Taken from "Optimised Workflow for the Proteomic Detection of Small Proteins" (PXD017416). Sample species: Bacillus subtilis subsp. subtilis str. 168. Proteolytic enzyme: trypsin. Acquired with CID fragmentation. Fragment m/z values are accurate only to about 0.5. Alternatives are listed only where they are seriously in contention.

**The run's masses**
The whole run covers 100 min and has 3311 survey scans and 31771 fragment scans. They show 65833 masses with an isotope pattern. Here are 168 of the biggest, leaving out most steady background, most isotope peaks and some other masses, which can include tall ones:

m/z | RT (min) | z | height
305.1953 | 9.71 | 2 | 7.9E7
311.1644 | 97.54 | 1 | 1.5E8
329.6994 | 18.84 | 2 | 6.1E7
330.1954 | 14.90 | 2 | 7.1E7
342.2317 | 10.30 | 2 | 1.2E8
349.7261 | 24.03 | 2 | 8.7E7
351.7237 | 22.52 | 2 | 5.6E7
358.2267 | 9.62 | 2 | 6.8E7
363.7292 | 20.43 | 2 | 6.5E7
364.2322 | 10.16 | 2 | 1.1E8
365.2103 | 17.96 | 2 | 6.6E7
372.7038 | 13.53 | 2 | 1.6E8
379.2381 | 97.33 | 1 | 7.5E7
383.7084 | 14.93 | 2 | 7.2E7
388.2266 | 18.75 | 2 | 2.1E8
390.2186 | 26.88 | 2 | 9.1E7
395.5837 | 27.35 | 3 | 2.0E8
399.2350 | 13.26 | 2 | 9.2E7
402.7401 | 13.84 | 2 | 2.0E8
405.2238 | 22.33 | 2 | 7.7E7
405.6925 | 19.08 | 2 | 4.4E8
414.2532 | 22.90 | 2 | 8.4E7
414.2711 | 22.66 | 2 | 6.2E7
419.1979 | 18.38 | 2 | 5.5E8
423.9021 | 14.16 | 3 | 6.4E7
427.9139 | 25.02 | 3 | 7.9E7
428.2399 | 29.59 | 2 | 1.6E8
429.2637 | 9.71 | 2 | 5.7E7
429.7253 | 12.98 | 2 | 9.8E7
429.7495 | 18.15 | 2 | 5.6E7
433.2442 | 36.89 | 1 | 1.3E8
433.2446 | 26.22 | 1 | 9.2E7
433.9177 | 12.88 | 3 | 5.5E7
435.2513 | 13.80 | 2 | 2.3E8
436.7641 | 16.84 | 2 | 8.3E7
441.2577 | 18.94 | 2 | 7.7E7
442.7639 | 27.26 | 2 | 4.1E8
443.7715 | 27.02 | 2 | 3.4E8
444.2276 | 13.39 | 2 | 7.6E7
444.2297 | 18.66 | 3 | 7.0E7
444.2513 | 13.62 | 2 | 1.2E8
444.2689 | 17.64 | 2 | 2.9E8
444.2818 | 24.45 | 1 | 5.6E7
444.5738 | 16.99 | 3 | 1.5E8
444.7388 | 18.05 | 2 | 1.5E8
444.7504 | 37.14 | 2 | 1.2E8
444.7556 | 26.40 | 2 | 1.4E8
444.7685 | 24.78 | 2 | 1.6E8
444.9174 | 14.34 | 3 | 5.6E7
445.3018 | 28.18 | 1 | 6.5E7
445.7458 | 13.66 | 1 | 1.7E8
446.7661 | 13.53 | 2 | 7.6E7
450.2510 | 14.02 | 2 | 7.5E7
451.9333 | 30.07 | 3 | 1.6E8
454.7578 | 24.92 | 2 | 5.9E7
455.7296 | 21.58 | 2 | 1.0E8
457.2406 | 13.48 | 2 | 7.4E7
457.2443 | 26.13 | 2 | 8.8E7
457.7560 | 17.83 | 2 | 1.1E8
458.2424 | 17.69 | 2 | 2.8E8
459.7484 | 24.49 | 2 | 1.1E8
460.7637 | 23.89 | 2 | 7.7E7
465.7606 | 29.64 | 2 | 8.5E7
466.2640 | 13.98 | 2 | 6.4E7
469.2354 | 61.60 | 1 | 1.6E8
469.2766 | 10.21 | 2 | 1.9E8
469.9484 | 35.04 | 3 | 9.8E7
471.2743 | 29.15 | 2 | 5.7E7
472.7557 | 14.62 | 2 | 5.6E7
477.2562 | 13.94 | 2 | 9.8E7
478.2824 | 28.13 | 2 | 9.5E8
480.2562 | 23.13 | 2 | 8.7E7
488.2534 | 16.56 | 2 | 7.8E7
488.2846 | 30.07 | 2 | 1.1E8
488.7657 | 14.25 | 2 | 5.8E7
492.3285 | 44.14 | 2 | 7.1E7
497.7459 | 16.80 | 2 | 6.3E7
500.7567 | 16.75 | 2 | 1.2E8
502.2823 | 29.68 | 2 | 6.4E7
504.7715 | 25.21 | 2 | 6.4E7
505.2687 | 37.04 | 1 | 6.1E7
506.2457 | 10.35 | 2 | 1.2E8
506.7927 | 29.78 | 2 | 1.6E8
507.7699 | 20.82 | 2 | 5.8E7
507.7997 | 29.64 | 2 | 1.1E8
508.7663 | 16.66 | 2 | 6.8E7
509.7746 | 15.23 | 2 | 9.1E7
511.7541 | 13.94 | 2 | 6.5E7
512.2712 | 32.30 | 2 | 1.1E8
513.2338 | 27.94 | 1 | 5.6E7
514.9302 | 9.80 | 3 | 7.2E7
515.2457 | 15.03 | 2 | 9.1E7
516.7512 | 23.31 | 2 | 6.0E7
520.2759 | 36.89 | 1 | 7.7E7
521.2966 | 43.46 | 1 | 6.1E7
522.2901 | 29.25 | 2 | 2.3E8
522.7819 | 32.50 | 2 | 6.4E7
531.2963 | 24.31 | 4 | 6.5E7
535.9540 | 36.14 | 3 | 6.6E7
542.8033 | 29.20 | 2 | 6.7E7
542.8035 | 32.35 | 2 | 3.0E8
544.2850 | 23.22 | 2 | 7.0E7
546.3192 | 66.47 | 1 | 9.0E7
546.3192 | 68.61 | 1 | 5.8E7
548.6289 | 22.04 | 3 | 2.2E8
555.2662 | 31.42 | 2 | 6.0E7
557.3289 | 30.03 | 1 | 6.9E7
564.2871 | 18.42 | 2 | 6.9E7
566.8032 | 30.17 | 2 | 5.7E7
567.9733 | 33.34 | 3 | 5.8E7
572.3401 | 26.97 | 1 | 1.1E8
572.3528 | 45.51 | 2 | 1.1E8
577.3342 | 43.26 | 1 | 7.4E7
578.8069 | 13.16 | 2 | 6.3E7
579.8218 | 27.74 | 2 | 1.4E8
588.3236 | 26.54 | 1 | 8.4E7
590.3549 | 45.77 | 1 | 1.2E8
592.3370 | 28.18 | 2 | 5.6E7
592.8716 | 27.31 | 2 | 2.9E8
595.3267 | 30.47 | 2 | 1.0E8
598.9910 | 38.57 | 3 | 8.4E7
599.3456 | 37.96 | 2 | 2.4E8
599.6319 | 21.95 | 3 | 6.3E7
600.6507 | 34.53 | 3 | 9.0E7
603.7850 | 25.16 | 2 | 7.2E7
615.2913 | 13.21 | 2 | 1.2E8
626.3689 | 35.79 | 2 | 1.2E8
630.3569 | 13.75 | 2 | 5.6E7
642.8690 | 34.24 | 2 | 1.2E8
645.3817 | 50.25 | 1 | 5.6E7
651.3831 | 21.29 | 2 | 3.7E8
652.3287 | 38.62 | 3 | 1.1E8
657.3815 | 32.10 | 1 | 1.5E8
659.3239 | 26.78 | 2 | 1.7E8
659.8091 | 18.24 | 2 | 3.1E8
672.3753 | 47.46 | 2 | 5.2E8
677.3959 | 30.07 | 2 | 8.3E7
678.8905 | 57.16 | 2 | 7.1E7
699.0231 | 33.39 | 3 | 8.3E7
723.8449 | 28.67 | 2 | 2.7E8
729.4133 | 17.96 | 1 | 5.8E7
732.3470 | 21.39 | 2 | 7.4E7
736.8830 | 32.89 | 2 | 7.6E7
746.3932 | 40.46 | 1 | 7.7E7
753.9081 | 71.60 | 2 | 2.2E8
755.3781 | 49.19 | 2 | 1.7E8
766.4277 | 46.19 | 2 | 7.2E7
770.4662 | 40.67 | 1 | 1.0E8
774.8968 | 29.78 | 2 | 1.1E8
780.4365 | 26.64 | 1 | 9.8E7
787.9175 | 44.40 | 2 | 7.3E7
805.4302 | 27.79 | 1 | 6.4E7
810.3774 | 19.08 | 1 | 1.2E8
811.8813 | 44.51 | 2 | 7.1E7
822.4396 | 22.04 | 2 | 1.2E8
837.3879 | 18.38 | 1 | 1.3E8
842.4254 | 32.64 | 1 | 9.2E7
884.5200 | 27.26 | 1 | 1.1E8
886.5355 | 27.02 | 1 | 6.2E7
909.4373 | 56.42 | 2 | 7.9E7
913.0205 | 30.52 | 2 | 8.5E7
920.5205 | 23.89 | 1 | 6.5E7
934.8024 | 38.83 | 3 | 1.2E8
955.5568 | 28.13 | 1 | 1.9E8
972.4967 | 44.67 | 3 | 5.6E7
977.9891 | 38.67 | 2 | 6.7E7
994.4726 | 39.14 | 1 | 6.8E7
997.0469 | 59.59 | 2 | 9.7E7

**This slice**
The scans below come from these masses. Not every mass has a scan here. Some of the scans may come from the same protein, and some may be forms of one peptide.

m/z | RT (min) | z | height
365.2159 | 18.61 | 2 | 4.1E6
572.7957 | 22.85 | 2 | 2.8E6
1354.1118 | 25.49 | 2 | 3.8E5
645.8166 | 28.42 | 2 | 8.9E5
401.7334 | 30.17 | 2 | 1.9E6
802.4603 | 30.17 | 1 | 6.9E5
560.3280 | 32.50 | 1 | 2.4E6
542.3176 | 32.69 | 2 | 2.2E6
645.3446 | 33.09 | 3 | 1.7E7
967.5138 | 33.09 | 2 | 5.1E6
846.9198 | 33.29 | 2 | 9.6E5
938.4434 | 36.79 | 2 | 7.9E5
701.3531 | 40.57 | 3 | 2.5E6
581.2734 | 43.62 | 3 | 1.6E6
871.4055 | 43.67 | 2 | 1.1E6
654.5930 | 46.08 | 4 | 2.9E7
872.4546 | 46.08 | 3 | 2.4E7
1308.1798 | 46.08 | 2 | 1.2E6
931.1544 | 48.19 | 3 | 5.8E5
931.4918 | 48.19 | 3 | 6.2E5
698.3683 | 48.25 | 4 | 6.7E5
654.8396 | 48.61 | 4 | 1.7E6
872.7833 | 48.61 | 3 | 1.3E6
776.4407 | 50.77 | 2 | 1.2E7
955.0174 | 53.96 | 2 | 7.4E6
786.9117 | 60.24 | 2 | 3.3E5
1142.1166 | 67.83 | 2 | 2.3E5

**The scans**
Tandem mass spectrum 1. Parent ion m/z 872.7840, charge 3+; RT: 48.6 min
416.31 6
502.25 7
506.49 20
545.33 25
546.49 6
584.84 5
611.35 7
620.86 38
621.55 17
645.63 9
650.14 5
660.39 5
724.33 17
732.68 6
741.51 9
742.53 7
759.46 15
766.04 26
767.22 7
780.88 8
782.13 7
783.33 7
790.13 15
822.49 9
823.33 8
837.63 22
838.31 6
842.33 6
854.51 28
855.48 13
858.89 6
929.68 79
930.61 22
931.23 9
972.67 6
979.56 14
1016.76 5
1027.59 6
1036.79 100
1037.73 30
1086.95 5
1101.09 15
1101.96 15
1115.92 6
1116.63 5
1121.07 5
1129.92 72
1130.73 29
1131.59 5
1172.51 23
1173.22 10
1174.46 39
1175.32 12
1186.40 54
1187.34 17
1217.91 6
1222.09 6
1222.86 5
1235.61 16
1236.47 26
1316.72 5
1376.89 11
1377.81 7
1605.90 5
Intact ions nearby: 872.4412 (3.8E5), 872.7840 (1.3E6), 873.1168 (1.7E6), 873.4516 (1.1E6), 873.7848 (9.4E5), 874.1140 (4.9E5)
Fragment assignments: none
ID: none found

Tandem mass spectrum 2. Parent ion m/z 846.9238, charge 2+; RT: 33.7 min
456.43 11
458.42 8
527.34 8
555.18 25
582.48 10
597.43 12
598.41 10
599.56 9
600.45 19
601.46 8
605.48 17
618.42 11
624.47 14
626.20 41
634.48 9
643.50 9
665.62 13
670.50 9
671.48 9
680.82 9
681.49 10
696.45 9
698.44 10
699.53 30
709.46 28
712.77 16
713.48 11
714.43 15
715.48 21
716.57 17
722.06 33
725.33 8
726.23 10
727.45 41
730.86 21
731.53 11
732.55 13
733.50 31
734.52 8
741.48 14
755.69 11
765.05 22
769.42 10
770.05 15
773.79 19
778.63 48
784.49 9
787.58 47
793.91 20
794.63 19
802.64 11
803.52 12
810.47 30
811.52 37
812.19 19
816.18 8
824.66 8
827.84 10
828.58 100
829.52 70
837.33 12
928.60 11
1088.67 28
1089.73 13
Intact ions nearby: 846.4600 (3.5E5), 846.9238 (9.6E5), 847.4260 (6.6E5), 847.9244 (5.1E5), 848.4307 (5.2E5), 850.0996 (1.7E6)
Fragment assignments: 605.48 [y6] | 624.47 [b6] | 784.49 [b7 +C[Carbamidomethyl]] | 928.60 [b9 +GS] | 1088.67 [b10 +C[Carbamidomethyl]] | 787.58 [b15²⁺] | 824.66 [b8-NH3] | 1089.73 [b10 isotope]
ID: LRLLGAC[Carbamidomethyl]GSC[Carbamidomethyl]PSSTIT
Reliability: 80%
From: Putative nitrogen fixation protein YutI (yutI, O32119), if the peptide is right

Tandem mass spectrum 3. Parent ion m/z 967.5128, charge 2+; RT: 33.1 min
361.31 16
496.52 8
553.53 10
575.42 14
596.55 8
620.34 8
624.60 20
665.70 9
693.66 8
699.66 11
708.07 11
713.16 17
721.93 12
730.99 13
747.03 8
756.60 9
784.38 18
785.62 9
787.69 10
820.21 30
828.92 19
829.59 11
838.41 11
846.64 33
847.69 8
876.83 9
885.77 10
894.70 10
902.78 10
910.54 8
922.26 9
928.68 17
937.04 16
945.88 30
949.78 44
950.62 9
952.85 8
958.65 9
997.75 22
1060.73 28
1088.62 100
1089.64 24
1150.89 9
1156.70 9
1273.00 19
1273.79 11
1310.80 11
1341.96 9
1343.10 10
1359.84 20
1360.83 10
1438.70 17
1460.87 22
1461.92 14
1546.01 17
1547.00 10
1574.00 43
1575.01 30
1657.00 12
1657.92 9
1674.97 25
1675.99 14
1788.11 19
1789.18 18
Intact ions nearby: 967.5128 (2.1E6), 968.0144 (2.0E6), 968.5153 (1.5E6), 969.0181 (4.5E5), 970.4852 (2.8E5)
Fragment assignments: 361.31 [y3 +TLK] | 575.42 [y5 +TI] | 846.64 [y8 +PSS] | 1310.80 [y12] | 1438.70 [y14 +GA] | 496.52 [b4] | 553.53 [b5 +G] | 624.60 [b6 +A] | 928.68 [b9 +C[Carbamidomethyl]GS] | 1088.62 [b10 +C[Carbamidomethyl]] | 1359.84 [b13 +PSS] | 1460.87 [b14 +T] | 730.99 [b14²⁺] | 1574.00 [b15 +I] | 787.69 [b15²⁺] | 1674.97 [b16 +T] | 1788.11 [b17 +L] | 894.70 [b17²⁺] | 829.59 [y8-NH3] | 910.54 [b9-H2O] | 1657.00 [b16-H2O] | 596.55 [a6] | 756.60 [a7] | 1060.73 [a10] | 958.65 [precursor-H2O²⁺] | 847.69 [y8 isotope] | 1089.64 [b10 isotope] | 1360.83 [b13 isotope] | 1461.92 [b14 isotope] | 1575.01 [b15 isotope] | 1675.99 [b16 isotope] | 1789.18 [b17 isotope]
ID: LRLLGAC[Carbamidomethyl]GSC[Carbamidomethyl]PSSTITLK
Reliability: 99%
From: Putative nitrogen fixation protein YutI (yutI, O32119)

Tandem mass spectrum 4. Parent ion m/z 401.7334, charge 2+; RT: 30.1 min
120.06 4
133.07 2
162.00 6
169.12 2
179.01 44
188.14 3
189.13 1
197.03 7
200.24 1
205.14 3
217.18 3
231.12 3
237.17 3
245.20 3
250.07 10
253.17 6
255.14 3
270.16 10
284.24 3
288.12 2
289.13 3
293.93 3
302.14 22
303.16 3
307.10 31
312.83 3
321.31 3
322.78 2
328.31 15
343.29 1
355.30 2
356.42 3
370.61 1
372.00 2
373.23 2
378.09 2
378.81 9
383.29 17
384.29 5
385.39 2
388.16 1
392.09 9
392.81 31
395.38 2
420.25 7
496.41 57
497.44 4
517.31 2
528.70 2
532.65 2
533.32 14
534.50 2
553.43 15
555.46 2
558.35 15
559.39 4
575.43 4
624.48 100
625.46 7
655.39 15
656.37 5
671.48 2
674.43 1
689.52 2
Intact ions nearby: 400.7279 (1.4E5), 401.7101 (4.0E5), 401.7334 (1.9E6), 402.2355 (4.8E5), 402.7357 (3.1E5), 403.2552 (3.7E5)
Relative to scan 3, the neutral mass is about 1131.56 Da lighter. The peaks in common include scan 3's b4, b5 and b6. Shifted by that mass: that scan's y12 to 179.01 (y1 here), y14 to 307.10 (y3 here).
Fragment assignments: 179.01 [y1 +C[Carbamidomethyl]] | 250.07 [y2 +A] | 307.10 [y3 +G] | 420.25 [y4 +L] | 533.32 [y5 +L] | 270.16 [b2 +LR] | 383.29 [b3 +L] | 496.41 [b4 +L] | 553.43 [b5 +G] | 624.48 [b6 +A] | 289.13 [y3-H2O] | 253.17 [b2-NH3] | 355.30 [a3] | 392.81 [precursor-H2O²⁺] | 384.29 [b3 isotope] | 497.44 [b4 isotope] | 534.50 [y5 isotope] | 625.46 [b6 isotope]
ID: LRLLGAC[Carbamidomethyl]
Reliability: 99%
From: Putative nitrogen fixation protein YutI (yutI, O32119)

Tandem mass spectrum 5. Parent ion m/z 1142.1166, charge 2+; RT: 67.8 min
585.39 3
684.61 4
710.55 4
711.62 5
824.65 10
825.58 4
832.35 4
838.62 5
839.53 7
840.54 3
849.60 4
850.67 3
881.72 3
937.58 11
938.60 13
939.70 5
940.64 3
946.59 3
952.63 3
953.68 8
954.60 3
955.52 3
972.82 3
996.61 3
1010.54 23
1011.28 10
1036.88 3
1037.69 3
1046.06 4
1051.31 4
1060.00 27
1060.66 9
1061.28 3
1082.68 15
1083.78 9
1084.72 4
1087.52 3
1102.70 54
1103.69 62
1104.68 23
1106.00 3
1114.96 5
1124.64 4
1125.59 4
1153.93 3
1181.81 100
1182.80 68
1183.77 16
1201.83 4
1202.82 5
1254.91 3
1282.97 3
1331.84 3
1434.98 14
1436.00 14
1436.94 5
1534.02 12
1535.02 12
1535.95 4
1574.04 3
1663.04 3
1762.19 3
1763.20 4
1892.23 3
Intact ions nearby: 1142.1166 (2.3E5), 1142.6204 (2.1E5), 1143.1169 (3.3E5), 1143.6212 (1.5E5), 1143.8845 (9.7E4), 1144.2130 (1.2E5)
Fragment assignments: 849.60 [y7] | 1102.70 [y10 +PGV] | 1201.83 [y11 +V] | 711.62 [b7] | 824.65 [b8 +L] | 953.68 [b9 +E] | 1082.68 [b10 +E] | 1181.81 [b11 +V] | 1434.98 [b14 +PGV] | 1534.02 [b15 +V] | 1663.04 [b16 +E] | 1762.19 [b17 +V] | 1060.00 [b20²⁺ +EQV] | 825.58 [b8 isotope] | 954.60 [b9 isotope] | 1083.78 [b10 isotope] | 1182.80 [b11 isotope] | 1436.00 [b14 isotope] | 1535.02 [b15 isotope]
ID: AGIERALLEEVPGVVEVEQVF
Reliability: 99%
From: Putative nitrogen fixation protein YutI (yutI, O32119)

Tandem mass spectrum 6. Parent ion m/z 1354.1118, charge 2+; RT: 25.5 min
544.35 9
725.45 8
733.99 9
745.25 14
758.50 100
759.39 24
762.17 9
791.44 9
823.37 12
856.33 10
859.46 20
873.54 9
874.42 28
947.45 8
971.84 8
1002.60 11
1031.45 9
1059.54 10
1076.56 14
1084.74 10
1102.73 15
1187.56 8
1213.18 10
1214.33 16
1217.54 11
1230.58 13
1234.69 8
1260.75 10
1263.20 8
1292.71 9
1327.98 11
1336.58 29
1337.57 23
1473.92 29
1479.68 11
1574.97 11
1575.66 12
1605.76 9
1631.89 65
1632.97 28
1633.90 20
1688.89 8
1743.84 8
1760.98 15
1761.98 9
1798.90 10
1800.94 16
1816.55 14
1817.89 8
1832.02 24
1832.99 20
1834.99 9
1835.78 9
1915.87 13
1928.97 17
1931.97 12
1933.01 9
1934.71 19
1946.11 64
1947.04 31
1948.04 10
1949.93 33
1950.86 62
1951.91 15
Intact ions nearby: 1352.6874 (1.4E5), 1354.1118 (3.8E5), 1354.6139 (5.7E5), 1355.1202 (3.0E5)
Fragment assignments: 758.50 [y7] | 873.54 [y8 +D] | 1102.73 [y10 +TQ] | 1230.58 [y11 +Q] | 1473.92 [y13 +NE] | 1574.97 [y14 +T] | 1631.89 [y15 +G] | 1760.98 [y16 +E] | 1832.02 [y17 +A] | 1946.11 [y18 +N] | 947.45 [b9] | 1076.56 [b10 +E] | 1234.69 [b12 +GT] | 1605.76 [b15 +NEQ] | 1834.99 [b17 +TQ] | 1949.93 [b18 +D] | 1084.74 [y10-H2O] | 1743.84 [y16-NH3] | 1928.97 [y18-NH3] | 859.46 [b8-NH3] | 1059.54 [b10-NH3] | 1217.54 [b12-NH3] | 1688.89 [b16-H2O] | 1817.89 [b17-NH3] | 1931.97 [b18-H2O] | 759.39 [y7 isotope] | 1632.97 [y15 isotope] | 1761.98 [y16 isotope] | 1832.99 [y17 isotope] | 1933.01 [b18-H2O isotope] | 1947.04 [y18 isotope]
ID: AGNNEYINAEGTNEQTQDPSAQEVK
Reliability: 90%
From: Glycine betaine transport ATP-binding protein OpuAA (opuAA, P46920)

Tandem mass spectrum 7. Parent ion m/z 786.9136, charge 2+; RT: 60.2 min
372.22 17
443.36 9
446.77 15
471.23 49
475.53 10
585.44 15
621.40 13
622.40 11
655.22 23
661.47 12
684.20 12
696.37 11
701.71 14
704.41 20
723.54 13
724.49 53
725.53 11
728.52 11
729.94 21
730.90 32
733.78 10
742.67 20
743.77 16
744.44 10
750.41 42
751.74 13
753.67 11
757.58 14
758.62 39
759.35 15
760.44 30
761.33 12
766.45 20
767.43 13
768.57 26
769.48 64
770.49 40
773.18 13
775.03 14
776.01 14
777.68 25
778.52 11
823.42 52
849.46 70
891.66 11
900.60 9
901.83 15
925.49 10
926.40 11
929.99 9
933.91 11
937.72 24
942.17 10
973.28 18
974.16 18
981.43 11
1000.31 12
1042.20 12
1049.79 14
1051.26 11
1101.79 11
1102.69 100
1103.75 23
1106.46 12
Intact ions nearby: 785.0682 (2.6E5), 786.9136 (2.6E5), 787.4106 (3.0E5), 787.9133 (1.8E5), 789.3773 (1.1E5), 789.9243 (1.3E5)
Compared with scan 5, the neutral mass is about 710.41 Da lighter. Shared peaks include that scan's y7 and y10. Shifted by that mass: that scan's b10 to 372.22 (b3 here), b11 to 471.23 (b4 here), b14 to 724.49 (b7 here), b15 to 823.42 (b8 here).
Fragment assignments: 621.40 [y5] | 750.41 [y6 +E] | 849.46 [y7 +V] | 1102.69 [y10 +PGV] | 372.22 [b3 +LEE] | 471.23 [b4 +V] | 724.49 [b7 +PGV] | 823.42 [b8 +V] | 443.36 [a4] | 725.53 [b7 isotope] | 1103.75 [y10 isotope]
ID: LEEVPGVVEVEQVF
Reliability: 60%
From: Putative nitrogen fixation protein YutI (yutI, O32119), if the peptide is right

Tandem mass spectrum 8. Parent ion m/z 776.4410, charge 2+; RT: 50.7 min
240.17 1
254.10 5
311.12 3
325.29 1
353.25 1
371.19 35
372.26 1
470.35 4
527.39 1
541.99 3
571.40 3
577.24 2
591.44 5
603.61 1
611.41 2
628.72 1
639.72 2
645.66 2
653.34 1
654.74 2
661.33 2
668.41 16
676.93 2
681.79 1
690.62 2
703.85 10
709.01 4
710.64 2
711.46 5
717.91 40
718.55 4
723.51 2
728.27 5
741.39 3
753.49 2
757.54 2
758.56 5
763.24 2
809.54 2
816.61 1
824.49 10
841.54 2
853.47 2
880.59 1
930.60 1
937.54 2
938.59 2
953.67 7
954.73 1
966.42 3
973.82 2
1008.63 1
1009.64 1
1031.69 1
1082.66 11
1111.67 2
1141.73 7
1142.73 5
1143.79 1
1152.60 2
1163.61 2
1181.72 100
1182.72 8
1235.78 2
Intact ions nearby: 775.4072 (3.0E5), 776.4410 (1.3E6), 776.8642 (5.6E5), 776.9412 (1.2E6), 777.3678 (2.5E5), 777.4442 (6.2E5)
Against scan 5, the neutral mass is about 731.35 Da lighter. The peaks in common include that scan's b7, b8, b9 and b10. Shifted by that mass: that scan's y11 to 470.35 (y5 here).
Fragment assignments: 470.35 [y5] | 728.27 [y7 +EE] | 841.54 [y8 +L] | 1181.72 [y11 +RAL] | 711.46 [b7] | 824.49 [b8 +L] | 953.67 [b9 +E] | 1082.66 [b10 +E] | 668.41 [b13²⁺ +VPG] | 717.91 [b14²⁺ +V] | 371.19 [b4 or y4] | 703.85 [y13-H2O²⁺ or y13-NH3²⁺] | 954.73 [b9 isotope] | 1182.72 [y11 isotope]
ID: AGIERALLEEVPGVV
Reliability: 99%
From: Putative nitrogen fixation protein YutI (yutI, O32119)

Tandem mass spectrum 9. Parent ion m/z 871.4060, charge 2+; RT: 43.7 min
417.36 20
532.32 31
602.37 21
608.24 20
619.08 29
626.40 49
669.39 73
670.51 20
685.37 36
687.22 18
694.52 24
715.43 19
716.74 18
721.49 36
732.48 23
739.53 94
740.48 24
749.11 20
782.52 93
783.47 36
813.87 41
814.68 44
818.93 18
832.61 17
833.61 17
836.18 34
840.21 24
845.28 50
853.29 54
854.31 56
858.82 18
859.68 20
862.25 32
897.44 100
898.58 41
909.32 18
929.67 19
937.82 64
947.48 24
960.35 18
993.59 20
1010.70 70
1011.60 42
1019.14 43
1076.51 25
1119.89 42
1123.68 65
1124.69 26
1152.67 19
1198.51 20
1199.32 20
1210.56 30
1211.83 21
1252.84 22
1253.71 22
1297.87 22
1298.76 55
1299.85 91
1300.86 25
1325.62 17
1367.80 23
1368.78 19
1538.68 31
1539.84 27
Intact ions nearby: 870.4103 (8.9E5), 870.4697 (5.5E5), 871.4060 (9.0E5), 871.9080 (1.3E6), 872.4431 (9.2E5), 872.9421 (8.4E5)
Fragment assignments: 417.36 [y4] | 532.32 [y5 +D] | 669.39 [y6 +H] | 782.52 [y7 +L] | 897.44 [y8 +D] | 1010.70 [y9 +L] | 1123.68 [y10 +L] | 1252.84 [y11 +E] | 1367.80 [y12 +D] | 813.87 [y14²⁺ +MQ] | 732.48 [b6] | 845.28 [b7 +L] | 960.35 [b8 +D] | 1210.56 [b10 +LH] | 1325.62 [b11 +D] | 1538.68 [b13 +NV] | 993.59 [y9-NH3] | 602.37 [b5-NH3] | 715.43 [b6-NH3] | 862.25 [precursor-H2O²⁺] | 670.51 [y6 isotope] | 783.47 [y7 isotope] | 898.58 [y8 isotope] | 1011.60 [y9 isotope] | 1124.69 [y10 isotope] | 1253.71 [y11 isotope] | 1368.78 [y12 isotope] | 1539.84 [b13 isotope]
ID: DMQDELLDLHDNVGK
Reliability: 99%
From: Glycine betaine transport ATP-binding protein OpuAA (opuAA, P46920)

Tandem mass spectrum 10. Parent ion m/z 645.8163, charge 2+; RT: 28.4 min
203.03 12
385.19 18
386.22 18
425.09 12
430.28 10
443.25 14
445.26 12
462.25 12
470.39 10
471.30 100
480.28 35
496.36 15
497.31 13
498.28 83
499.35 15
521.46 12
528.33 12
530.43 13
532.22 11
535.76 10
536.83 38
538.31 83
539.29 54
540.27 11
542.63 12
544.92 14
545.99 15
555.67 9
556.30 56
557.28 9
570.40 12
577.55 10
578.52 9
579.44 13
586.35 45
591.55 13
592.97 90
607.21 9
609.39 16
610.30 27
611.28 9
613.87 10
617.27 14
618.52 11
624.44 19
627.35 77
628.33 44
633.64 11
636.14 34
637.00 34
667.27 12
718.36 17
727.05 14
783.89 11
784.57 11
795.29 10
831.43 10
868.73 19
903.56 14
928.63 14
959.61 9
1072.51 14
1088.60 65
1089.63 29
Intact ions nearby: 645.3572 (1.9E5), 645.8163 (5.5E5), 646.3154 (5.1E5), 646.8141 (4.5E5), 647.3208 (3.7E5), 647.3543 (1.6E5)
Against scan 4, the neutral mass is about 488.17 Da heavier. The peaks in common include that scan's b4 and b6. Moved by the same mass: scan 4's y1 to 667.27 (y6 here), y3 to 795.29 (y8 here).
Fragment assignments: 203.03 [y2 +PS] | 667.27 [y6] | 795.29 [y8 +GA] | 496.36 [b4] | 624.44 [b6 +GA] | 784.57 [b7 +C[Carbamidomethyl]] | 928.63 [b9 +GS] | 1088.60 [b10 +C[Carbamidomethyl]] | 637.00 [precursor-H2O²⁺] | 1089.63 [b10 isotope]
ID: LRLLGAC[Carbamidomethyl]GSC[Carbamidomethyl]PS
Reliability: 99%
From: Putative nitrogen fixation protein YutI (yutI, O32119)

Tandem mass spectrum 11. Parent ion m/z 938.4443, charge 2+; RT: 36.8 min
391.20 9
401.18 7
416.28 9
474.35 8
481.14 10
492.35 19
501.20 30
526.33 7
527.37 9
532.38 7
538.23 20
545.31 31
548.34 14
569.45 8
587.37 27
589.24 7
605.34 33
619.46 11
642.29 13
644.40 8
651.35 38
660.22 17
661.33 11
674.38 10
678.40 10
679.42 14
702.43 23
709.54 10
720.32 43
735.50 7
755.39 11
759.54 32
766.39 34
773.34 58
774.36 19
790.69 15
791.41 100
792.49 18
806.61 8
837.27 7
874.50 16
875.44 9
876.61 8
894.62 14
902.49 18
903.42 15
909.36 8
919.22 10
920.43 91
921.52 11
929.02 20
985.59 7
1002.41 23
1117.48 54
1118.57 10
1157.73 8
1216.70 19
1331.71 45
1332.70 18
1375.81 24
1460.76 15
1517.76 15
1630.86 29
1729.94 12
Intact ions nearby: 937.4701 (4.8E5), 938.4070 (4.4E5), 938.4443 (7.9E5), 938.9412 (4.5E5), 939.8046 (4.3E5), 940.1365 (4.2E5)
Fragment assignments: 416.28 [y4] | 545.31 [y5 +E] | 660.22 [y6 +D] | 759.54 [y7 +V] | 874.50 [y8 +D] | 1375.81 [y12] | 501.20 [b5] | 1002.41 [b9] | 1117.48 [b10 +D] | 1216.70 [b11 +V] | 1331.71 [b12 +D] | 1460.76 [b13 +E] | 1517.76 [b14 +G] | 1630.86 [b15 +I] | 1729.94 [b16 +V] | 527.37 [y5-H2O] | 644.40 [b6-NH3] | 773.34 [b7-NH3] | 985.59 [b9-NH3] | 774.36 [b7-NH3 isotope] | 875.44 [y8 isotope] | 1118.57 [b10 isotope] | 1332.70 [b12 isotope]
ID: RDGGDC[Carbamidomethyl]ELVDVDEGIVK
Reliability: 99%
From: Putative nitrogen fixation protein YutI (yutI, O32119)

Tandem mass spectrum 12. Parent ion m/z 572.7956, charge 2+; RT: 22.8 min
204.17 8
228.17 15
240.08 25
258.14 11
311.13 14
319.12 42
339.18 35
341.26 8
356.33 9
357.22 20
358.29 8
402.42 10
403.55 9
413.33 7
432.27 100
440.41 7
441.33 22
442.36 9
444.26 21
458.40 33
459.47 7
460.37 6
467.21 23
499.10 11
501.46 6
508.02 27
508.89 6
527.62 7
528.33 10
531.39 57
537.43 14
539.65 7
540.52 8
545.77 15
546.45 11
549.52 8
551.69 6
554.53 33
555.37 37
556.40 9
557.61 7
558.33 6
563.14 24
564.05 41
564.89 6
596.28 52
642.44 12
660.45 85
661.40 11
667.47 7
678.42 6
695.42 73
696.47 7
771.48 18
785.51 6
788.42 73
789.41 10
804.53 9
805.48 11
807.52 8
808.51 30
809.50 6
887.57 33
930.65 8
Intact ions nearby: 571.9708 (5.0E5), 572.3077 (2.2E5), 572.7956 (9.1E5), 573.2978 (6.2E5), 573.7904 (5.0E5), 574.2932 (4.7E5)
Fragment assignments: 319.12 [y2 +D[Carbamidomethyl]K] | 432.27 [y3 +L] | 531.39 [y4 +V] | 660.45 [y5 +E] | 788.42 [y6 +Q] | 887.57 [y7 +V] | 444.26 [y7²⁺] | 258.14 [b2 +EQ] | 357.22 [b3 +V] | 771.48 [y6-NH3] | 240.08 [b2-H2O] | 339.18 [b3-H2O] | 467.21 [b4-H2O] | 596.28 [b5-H2O] | 695.42 [b6-H2O] | 808.51 [b7-H2O] | 564.05 [precursor-H2O²⁺] | 661.40 [y5 isotope] | 789.41 [y6 isotope]
ID: EQVQEVLD[Carbamidomethyl]K
Reliability: 60%
Also possible: EQVQEVLDK[Carbamidomethyl] [15%]
From: Putative nitrogen fixation protein YutI (yutI, O32119), if the peptide is right

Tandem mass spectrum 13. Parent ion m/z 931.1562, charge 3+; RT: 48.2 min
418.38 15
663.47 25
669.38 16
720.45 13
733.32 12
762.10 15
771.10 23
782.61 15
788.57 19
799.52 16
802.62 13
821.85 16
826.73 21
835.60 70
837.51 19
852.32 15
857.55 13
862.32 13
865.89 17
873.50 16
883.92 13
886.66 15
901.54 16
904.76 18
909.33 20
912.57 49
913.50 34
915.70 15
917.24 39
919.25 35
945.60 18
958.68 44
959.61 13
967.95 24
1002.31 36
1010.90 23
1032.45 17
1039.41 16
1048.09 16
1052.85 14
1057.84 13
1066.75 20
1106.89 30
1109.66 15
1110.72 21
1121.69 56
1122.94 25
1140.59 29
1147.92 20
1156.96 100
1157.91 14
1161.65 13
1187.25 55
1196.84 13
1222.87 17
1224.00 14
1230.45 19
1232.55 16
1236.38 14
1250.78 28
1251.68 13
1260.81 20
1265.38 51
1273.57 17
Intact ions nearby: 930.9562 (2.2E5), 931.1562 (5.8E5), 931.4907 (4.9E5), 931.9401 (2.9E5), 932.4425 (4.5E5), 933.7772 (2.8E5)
Fragment assignments: 418.38 [y4] | 788.57 [y7 +ELQ] | 901.54 [y8 +L] | 958.68 [y9 +G] | 1121.69 [y10 +Y] | 1250.78 [y11 +E] | 1156.96 [y20²⁺] | 1230.45 [y21²⁺ +F] | 1196.84 [b10] | 663.47 [b11²⁺ +E] | 720.45 [b12²⁺ +N] | 771.10 [b13²⁺ +T] | 835.60 [b14²⁺ +E] | 917.24 [b15²⁺ +Y] | 945.60 [b16²⁺ +G] | 1002.31 [b17²⁺ +L] | 1187.25 [b20²⁺ +ELQ] | 1265.38 [b22²⁺ +GV] | 826.73 [b14-H2O²⁺] | 1057.84 [b18-H2O²⁺] | 1066.75 [b18²⁺ or b9-NH3] | 959.61 [y9 isotope] | 1251.68 [y11 isotope]
ID: FALFPHRTILENTEYGLELQGVDK at M+1
Reliability: 99%
From: Glycine betaine transport ATP-binding protein OpuAA (opuAA, P46920)

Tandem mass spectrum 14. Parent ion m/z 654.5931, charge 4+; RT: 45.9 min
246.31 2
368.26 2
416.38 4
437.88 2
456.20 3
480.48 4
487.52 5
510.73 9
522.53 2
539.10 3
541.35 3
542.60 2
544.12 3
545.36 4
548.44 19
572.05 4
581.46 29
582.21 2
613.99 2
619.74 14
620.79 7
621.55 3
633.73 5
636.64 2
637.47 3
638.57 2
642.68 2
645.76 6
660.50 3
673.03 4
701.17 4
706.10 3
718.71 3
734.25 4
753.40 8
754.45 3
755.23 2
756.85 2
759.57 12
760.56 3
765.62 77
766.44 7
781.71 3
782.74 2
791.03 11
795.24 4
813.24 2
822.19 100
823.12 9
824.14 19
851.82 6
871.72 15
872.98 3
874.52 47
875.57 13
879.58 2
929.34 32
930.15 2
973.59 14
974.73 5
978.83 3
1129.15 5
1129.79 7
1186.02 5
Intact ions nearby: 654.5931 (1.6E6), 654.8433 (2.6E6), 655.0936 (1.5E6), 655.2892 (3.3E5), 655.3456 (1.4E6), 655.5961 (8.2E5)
Compared with scan 11, the neutral mass is about 739.47 Da heavier. Recurring here: that scan's y4, y5, y6, y7 and y8.
Fragment assignments: 246.31 [y2 +VK] | 416.38 [y4 +GI] | 545.36 [y5 +E] | 660.50 [y6 +D] | 759.57 [y7 +V] | 874.52 [y8 +D] | 973.59 [y9 +V] | 765.62 [b13²⁺] | 510.73 [b13³⁺] | 822.19 [b14²⁺ +L] | 548.44 [b14³⁺] | 871.72 [b15²⁺ +V] | 581.46 [b15³⁺] | 929.34 [b16²⁺ +D] | 619.74 [b16³⁺] | 1129.15 [b20²⁺] | 791.03 [b21³⁺ +I] | 824.14 [b22³⁺ +V] | 760.56 [y7 isotope] | 875.57 [y8 isotope] | 974.73 [y9 isotope]
ID: LRPFLLRDGGDC[Carbamidomethyl]ELVDVDEGIVK
Reliability: 99%
From: Putative nitrogen fixation protein YutI (yutI, O32119)

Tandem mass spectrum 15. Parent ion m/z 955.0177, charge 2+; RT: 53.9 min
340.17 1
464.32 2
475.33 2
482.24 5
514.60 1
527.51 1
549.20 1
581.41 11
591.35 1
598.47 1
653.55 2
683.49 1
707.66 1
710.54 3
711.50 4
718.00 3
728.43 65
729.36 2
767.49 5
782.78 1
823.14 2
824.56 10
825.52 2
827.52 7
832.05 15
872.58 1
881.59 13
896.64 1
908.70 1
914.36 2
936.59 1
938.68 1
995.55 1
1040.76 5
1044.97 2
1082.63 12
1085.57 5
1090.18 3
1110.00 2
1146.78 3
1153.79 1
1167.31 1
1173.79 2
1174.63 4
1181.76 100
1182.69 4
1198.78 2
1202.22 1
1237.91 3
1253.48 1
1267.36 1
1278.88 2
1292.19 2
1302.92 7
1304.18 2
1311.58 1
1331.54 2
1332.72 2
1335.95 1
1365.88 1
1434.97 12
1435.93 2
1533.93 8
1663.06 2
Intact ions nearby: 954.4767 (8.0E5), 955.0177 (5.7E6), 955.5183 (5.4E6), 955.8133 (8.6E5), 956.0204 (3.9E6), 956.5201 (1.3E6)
Relative to scan 8, the neutral mass is about 357.15 Da heavier. Recurring here: scan 8's b7, b8, b10 and b14²⁺. Shifted by that mass: that scan's y5 to 827.52 (y8 here), y7 to 1085.57 (y10 here).
Fragment assignments: 475.33 [y4] | 728.43 [y7 +PGV] | 827.52 [y8 +V] | 1085.57 [y10 +EE] | 711.50 [b7] | 824.56 [b8 +L] | 1082.63 [b10 +EE] | 1181.76 [b11 +V] | 1278.88 [b12 +P] | 1434.97 [b14 +GV] | 718.00 [b14²⁺] | 1533.93 [b15 +V] | 767.49 [b15²⁺] | 832.05 [b16²⁺ +E] | 881.59 [b17²⁺ +V] | 710.54 [y7-H2O] | 581.41 [b6-NH3] | 729.36 [y7 isotope] | 1182.69 [b11 isotope] | 1435.93 [b14 isotope]
ID: AGIERALLEEVPGVVEVE
Reliability: 99%
From: Putative nitrogen fixation protein YutI (yutI, O32119)

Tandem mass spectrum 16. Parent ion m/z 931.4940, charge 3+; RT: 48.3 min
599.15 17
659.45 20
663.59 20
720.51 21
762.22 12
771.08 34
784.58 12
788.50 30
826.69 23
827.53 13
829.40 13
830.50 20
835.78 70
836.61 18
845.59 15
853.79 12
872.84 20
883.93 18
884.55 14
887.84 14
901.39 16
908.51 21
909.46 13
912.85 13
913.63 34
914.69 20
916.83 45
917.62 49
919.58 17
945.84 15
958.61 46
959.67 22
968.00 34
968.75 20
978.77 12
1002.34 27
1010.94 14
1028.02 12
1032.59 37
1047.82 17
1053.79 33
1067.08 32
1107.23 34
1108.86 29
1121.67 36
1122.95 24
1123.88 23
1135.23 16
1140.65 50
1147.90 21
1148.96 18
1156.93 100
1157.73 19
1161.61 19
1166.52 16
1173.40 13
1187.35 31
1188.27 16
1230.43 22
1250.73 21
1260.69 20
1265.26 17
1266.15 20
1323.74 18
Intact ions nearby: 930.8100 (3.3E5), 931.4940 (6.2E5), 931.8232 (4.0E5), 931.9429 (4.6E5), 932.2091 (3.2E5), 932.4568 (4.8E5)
Fragment assignments: 659.45 [y6] | 788.50 [y7 +E] | 901.39 [y8 +L] | 958.61 [y9 +G] | 1121.67 [y10 +Y] | 1250.73 [y11 +E] | 1156.93 [y20²⁺] | 1230.43 [y21²⁺ +F] | 599.15 [b10²⁺] | 663.59 [b11²⁺ +E] | 720.51 [b12²⁺ +N] | 771.08 [b13²⁺ +T] | 835.78 [b14²⁺ +E] | 916.83 [b15²⁺ +Y] | 945.84 [b16²⁺ +G] | 1002.34 [b17²⁺ +L] | 1187.35 [b20²⁺ +ELQ] | 1265.26 [b22²⁺ +GV] | 884.55 [y8-NH3] | 959.67 [y9 isotope]
ID: FALFPHRTILENTEYGLELQGVDK at M+2
Reliability: 85%
Also possible: FALFPHRTILEN[Deamidated]TEYGLELQGVDK at M+1 [15%]
From: Glycine betaine transport ATP-binding protein OpuAA (opuAA, P46920)

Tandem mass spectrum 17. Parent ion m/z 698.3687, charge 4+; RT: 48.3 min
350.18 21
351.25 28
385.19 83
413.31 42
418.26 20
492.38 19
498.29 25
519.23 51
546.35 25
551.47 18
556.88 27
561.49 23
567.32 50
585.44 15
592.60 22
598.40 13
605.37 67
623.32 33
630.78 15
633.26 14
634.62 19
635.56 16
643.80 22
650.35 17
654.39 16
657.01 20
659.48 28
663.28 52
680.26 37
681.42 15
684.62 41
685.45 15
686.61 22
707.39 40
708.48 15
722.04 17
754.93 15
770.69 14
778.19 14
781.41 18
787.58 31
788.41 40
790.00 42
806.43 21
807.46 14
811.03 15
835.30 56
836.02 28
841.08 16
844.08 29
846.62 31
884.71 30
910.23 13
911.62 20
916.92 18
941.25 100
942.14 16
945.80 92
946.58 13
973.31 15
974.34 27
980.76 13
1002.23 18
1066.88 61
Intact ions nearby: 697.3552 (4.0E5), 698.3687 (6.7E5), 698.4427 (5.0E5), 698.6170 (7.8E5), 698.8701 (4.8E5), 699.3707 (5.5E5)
Fragment assignments: 418.26 [y4] | 546.35 [y5 +Q] | 659.48 [y6 +L] | 788.41 [y7 +E] | 561.49 [y10²⁺ +YGL] | 663.28 [b11²⁺] | 835.30 [b14²⁺ +NTE] | 916.92 [b15²⁺ +Y] | 945.80 [b16²⁺ +G] | 1002.23 [b17²⁺ +L] | 1066.88 [b18²⁺ +E]
ID: FALFPHRTILENTEYGLELQGVDK
Reliability: 99%
From: Glycine betaine transport ATP-binding protein OpuAA (opuAA, P46920)

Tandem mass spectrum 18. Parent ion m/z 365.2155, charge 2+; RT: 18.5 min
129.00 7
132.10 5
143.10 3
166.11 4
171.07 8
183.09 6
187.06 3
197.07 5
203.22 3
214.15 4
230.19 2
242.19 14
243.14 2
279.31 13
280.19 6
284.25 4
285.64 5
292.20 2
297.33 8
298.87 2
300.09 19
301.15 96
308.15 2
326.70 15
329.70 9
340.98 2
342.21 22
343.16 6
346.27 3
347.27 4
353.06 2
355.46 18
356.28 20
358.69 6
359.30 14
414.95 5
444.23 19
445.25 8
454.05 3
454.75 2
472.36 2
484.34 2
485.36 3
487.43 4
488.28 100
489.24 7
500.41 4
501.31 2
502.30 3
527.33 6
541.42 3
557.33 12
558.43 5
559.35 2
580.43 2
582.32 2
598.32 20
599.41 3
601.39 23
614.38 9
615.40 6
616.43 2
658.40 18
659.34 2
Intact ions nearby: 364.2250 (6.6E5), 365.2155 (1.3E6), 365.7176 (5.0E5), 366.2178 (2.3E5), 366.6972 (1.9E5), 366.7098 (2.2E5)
Fragment assignments: 132.10 [y1 +L] | 203.22 [y2 +A] | 359.30 [y3 +R] | 488.28 [y4 +E] | 601.39 [y5 +I] | 301.15 [y5²⁺] | 658.40 [y6 +G] | 329.70 [y6²⁺] | 129.00 [b2 +AG] | 242.19 [b3 +I] | 527.33 [b5 +ER] | 598.32 [b6 +A] | 342.21 [y3-NH3] | 214.15 [a3] | 356.28 [precursor-H2O²⁺] | 489.24 [y4 isotope] | 599.41 [b6 isotope] | 659.34 [y6 isotope]
ID: AGIERAL
Reliability: 99%
From: Putative nitrogen fixation protein YutI (yutI, O32119)

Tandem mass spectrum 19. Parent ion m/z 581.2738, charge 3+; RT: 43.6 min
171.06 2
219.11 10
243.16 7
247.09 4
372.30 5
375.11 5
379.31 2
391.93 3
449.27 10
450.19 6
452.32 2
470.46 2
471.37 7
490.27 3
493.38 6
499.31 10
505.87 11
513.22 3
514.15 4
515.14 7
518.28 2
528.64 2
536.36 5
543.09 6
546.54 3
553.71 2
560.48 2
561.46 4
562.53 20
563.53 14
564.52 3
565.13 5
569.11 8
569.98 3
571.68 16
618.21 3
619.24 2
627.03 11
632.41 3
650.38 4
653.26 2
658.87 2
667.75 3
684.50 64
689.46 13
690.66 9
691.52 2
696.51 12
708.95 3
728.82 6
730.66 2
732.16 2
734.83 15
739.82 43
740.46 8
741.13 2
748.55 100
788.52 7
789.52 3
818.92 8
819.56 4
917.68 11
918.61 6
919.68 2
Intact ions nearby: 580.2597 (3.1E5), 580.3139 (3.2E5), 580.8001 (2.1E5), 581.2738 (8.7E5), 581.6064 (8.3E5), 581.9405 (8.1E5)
Fragment assignments: 391.93 [y7²⁺] | 449.27 [y8²⁺ +D] | 505.87 [y9²⁺ +L] | 562.53 [y10²⁺ +L] | 627.03 [y11²⁺ +E] | 684.50 [y12²⁺ +D] | 748.55 [y13²⁺ +Q] | 499.31 [y13³⁺] | 247.09 [b2 +DM] | 375.11 [b3 +Q] | 490.27 [b4 +D] | 732.16 [b6 +EL] | 219.11 [a2] | 739.82 [y13-H2O²⁺ or y13-NH3²⁺]
ID: DMQDELLDLHDNVGK
Reliability: 99%
From: Glycine betaine transport ATP-binding protein OpuAA (opuAA, P46920)

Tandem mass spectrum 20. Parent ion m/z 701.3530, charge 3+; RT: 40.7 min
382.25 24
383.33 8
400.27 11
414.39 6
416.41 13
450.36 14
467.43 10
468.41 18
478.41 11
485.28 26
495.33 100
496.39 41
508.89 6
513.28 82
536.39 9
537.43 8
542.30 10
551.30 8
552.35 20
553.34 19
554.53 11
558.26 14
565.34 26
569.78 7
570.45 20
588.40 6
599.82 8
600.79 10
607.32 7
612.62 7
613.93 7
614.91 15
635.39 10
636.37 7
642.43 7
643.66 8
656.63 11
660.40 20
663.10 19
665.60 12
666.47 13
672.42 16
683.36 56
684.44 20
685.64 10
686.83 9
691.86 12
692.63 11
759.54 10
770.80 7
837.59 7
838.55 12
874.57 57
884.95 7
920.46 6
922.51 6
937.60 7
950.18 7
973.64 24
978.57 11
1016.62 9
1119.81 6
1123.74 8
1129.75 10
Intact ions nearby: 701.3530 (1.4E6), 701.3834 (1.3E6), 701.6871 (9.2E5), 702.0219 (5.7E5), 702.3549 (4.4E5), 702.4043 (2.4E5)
Compared with scan 11, the neutral mass is about 226.16 Da heavier. Recurring here: that scan's y4, y6, y7 and y8.
Fragment assignments: 416.41 [y4] | 660.40 [y6 +DE] | 759.54 [y7 +V] | 874.57 [y8 +D] | 973.64 [y9 +V] | 612.62 [b6] | 1016.62 [b9 +DC[Carbamidomethyl]E] | 508.89 [b9²⁺] | 1129.75 [b10 +L] | 565.34 [b10²⁺] | 614.91 [b11²⁺ +V] | 672.42 [b12²⁺ +D] | 978.57 [b18²⁺] | 642.43 [y6-H2O]
ID: LLRDGGDC[Carbamidomethyl]ELVDVDEGIVK
Reliability: 99%
From: Putative nitrogen fixation protein YutI (yutI, O32119)

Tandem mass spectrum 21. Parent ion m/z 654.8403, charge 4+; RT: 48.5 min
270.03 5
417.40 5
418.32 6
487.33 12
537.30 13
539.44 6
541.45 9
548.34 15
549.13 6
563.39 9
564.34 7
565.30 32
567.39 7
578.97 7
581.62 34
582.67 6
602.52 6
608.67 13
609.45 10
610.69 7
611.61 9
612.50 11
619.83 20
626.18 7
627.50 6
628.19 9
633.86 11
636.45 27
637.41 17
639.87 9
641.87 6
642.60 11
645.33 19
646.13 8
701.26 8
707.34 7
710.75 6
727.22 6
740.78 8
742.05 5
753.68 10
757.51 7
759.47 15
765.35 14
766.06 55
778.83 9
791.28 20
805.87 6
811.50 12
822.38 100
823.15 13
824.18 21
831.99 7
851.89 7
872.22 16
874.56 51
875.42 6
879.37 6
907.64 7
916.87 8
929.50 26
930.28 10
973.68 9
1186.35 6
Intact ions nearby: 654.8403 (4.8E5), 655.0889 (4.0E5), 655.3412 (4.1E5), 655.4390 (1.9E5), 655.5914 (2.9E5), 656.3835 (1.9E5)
Against scan 14, the neutral mass is about 0.99 Da heavier. The peaks in common include that scan's b15²⁺, b15³⁺, b16²⁺, b21³⁺, b22³⁺, y7, y8 and y9.
Fragment assignments: 759.47 [y7] | 874.56 [y8 +D] | 973.68 [y9 +V] | 487.33 [y9²⁺] | 608.67 [y11²⁺ +EL] | 270.03 [b2 +LR] | 627.50 [b5 +PFL] | 701.26 [b12²⁺] | 766.06 [b13²⁺ +E] | 822.38 [b14²⁺ +L] | 872.22 [b15²⁺ +V] | 581.62 [b15³⁺] | 929.50 [b16²⁺ +D] | 753.68 [b20³⁺] | 1186.35 [b21²⁺ +I] | 791.28 [b21³⁺] | 824.18 [b22³⁺ +V] | 612.50 [b11-H2O²⁺] | 875.42 [y8 isotope]
ID: LRPFLLR[Deamidated]DGGDC[Carbamidomethyl]ELVDVDEGIVK
Reliability: 55%
Also possible: LR[Deamidated]PFLLRDGGDC[Carbamidomethyl]ELVDVDEGIVK [15%]
From: Putative nitrogen fixation protein YutI (yutI, O32119), if the peptide is right

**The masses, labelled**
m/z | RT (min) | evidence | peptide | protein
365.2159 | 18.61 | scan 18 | AGIERAL | yutI
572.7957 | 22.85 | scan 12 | EQVQEVLD[Carbamidomethyl]K (uncertain) | yutI, if the peptide is right
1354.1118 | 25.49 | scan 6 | AGNNEYINAEGTNEQTQDPSAQEVK | opuAA
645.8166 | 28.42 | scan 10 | LRLLGAC[Carbamidomethyl]GSC[Carbamidomethyl]PS | yutI
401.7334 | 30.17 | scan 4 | LRLLGAC[Carbamidomethyl] | yutI
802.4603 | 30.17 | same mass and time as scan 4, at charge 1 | LRLLGAC[Carbamidomethyl] | yutI
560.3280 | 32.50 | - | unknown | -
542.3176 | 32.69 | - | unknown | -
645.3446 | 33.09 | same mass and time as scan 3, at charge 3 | LRLLGAC[Carbamidomethyl]GSC[Carbamidomethyl]PSSTITLK | yutI
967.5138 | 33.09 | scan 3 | LRLLGAC[Carbamidomethyl]GSC[Carbamidomethyl]PSSTITLK | yutI
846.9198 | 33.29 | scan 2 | LRLLGAC[Carbamidomethyl]GSC[Carbamidomethyl]PSSTIT (uncertain) | yutI, if the peptide is right
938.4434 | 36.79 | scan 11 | RDGGDC[Carbamidomethyl]ELVDVDEGIVK | yutI
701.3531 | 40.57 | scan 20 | LLRDGGDC[Carbamidomethyl]ELVDVDEGIVK | yutI
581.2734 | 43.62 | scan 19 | DMQDELLDLHDNVGK | opuAA
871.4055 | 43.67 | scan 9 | DMQDELLDLHDNVGK | opuAA
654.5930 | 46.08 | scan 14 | LRPFLLRDGGDC[Carbamidomethyl]ELVDVDEGIVK | yutI
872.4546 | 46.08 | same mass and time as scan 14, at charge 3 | LRPFLLRDGGDC[Carbamidomethyl]ELVDVDEGIVK | yutI
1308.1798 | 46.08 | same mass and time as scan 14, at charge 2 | LRPFLLRDGGDC[Carbamidomethyl]ELVDVDEGIVK | yutI
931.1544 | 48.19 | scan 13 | FALFPHRTILENTEYGLELQGVDK at M+1 | opuAA
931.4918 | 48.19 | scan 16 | FALFPHRTILENTEYGLELQGVDK at M+2 | opuAA
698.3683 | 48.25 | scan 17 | FALFPHRTILENTEYGLELQGVDK | opuAA
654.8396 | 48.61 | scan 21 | LRPFLLR[Deamidated]DGGDC[Carbamidomethyl]ELVDVDEGIVK (uncertain) | yutI, if the peptide is right
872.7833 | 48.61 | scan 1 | unknown | -
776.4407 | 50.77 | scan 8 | AGIERALLEEVPGVV | yutI
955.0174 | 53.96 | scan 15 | AGIERALLEEVPGVVEVE | yutI
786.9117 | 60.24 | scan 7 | LEEVPGVVEVEQVF (uncertain) | yutI, if the peptide is right
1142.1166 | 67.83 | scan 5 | AGIERALLEEVPGVVEVEQVF | yutI

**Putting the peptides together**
- Scans 3, 4, 5, 8, 10, 11, 14, 15, 18 and 20: 10 peptides of Putative nitrogen fixation protein YutI (yutI, O32119). These scans cover residues 50-111 of its 111 residues. Scans 2, 7, 12 and 21 may belong here too.
- Scans 6, 9, 13, 16, 17 and 19: 3 peptides of Glycine betaine transport ATP-binding protein OpuAA (opuAA, P46920). These scans cover residues 120-143, 207-221 and 394-418 of its 418 residues.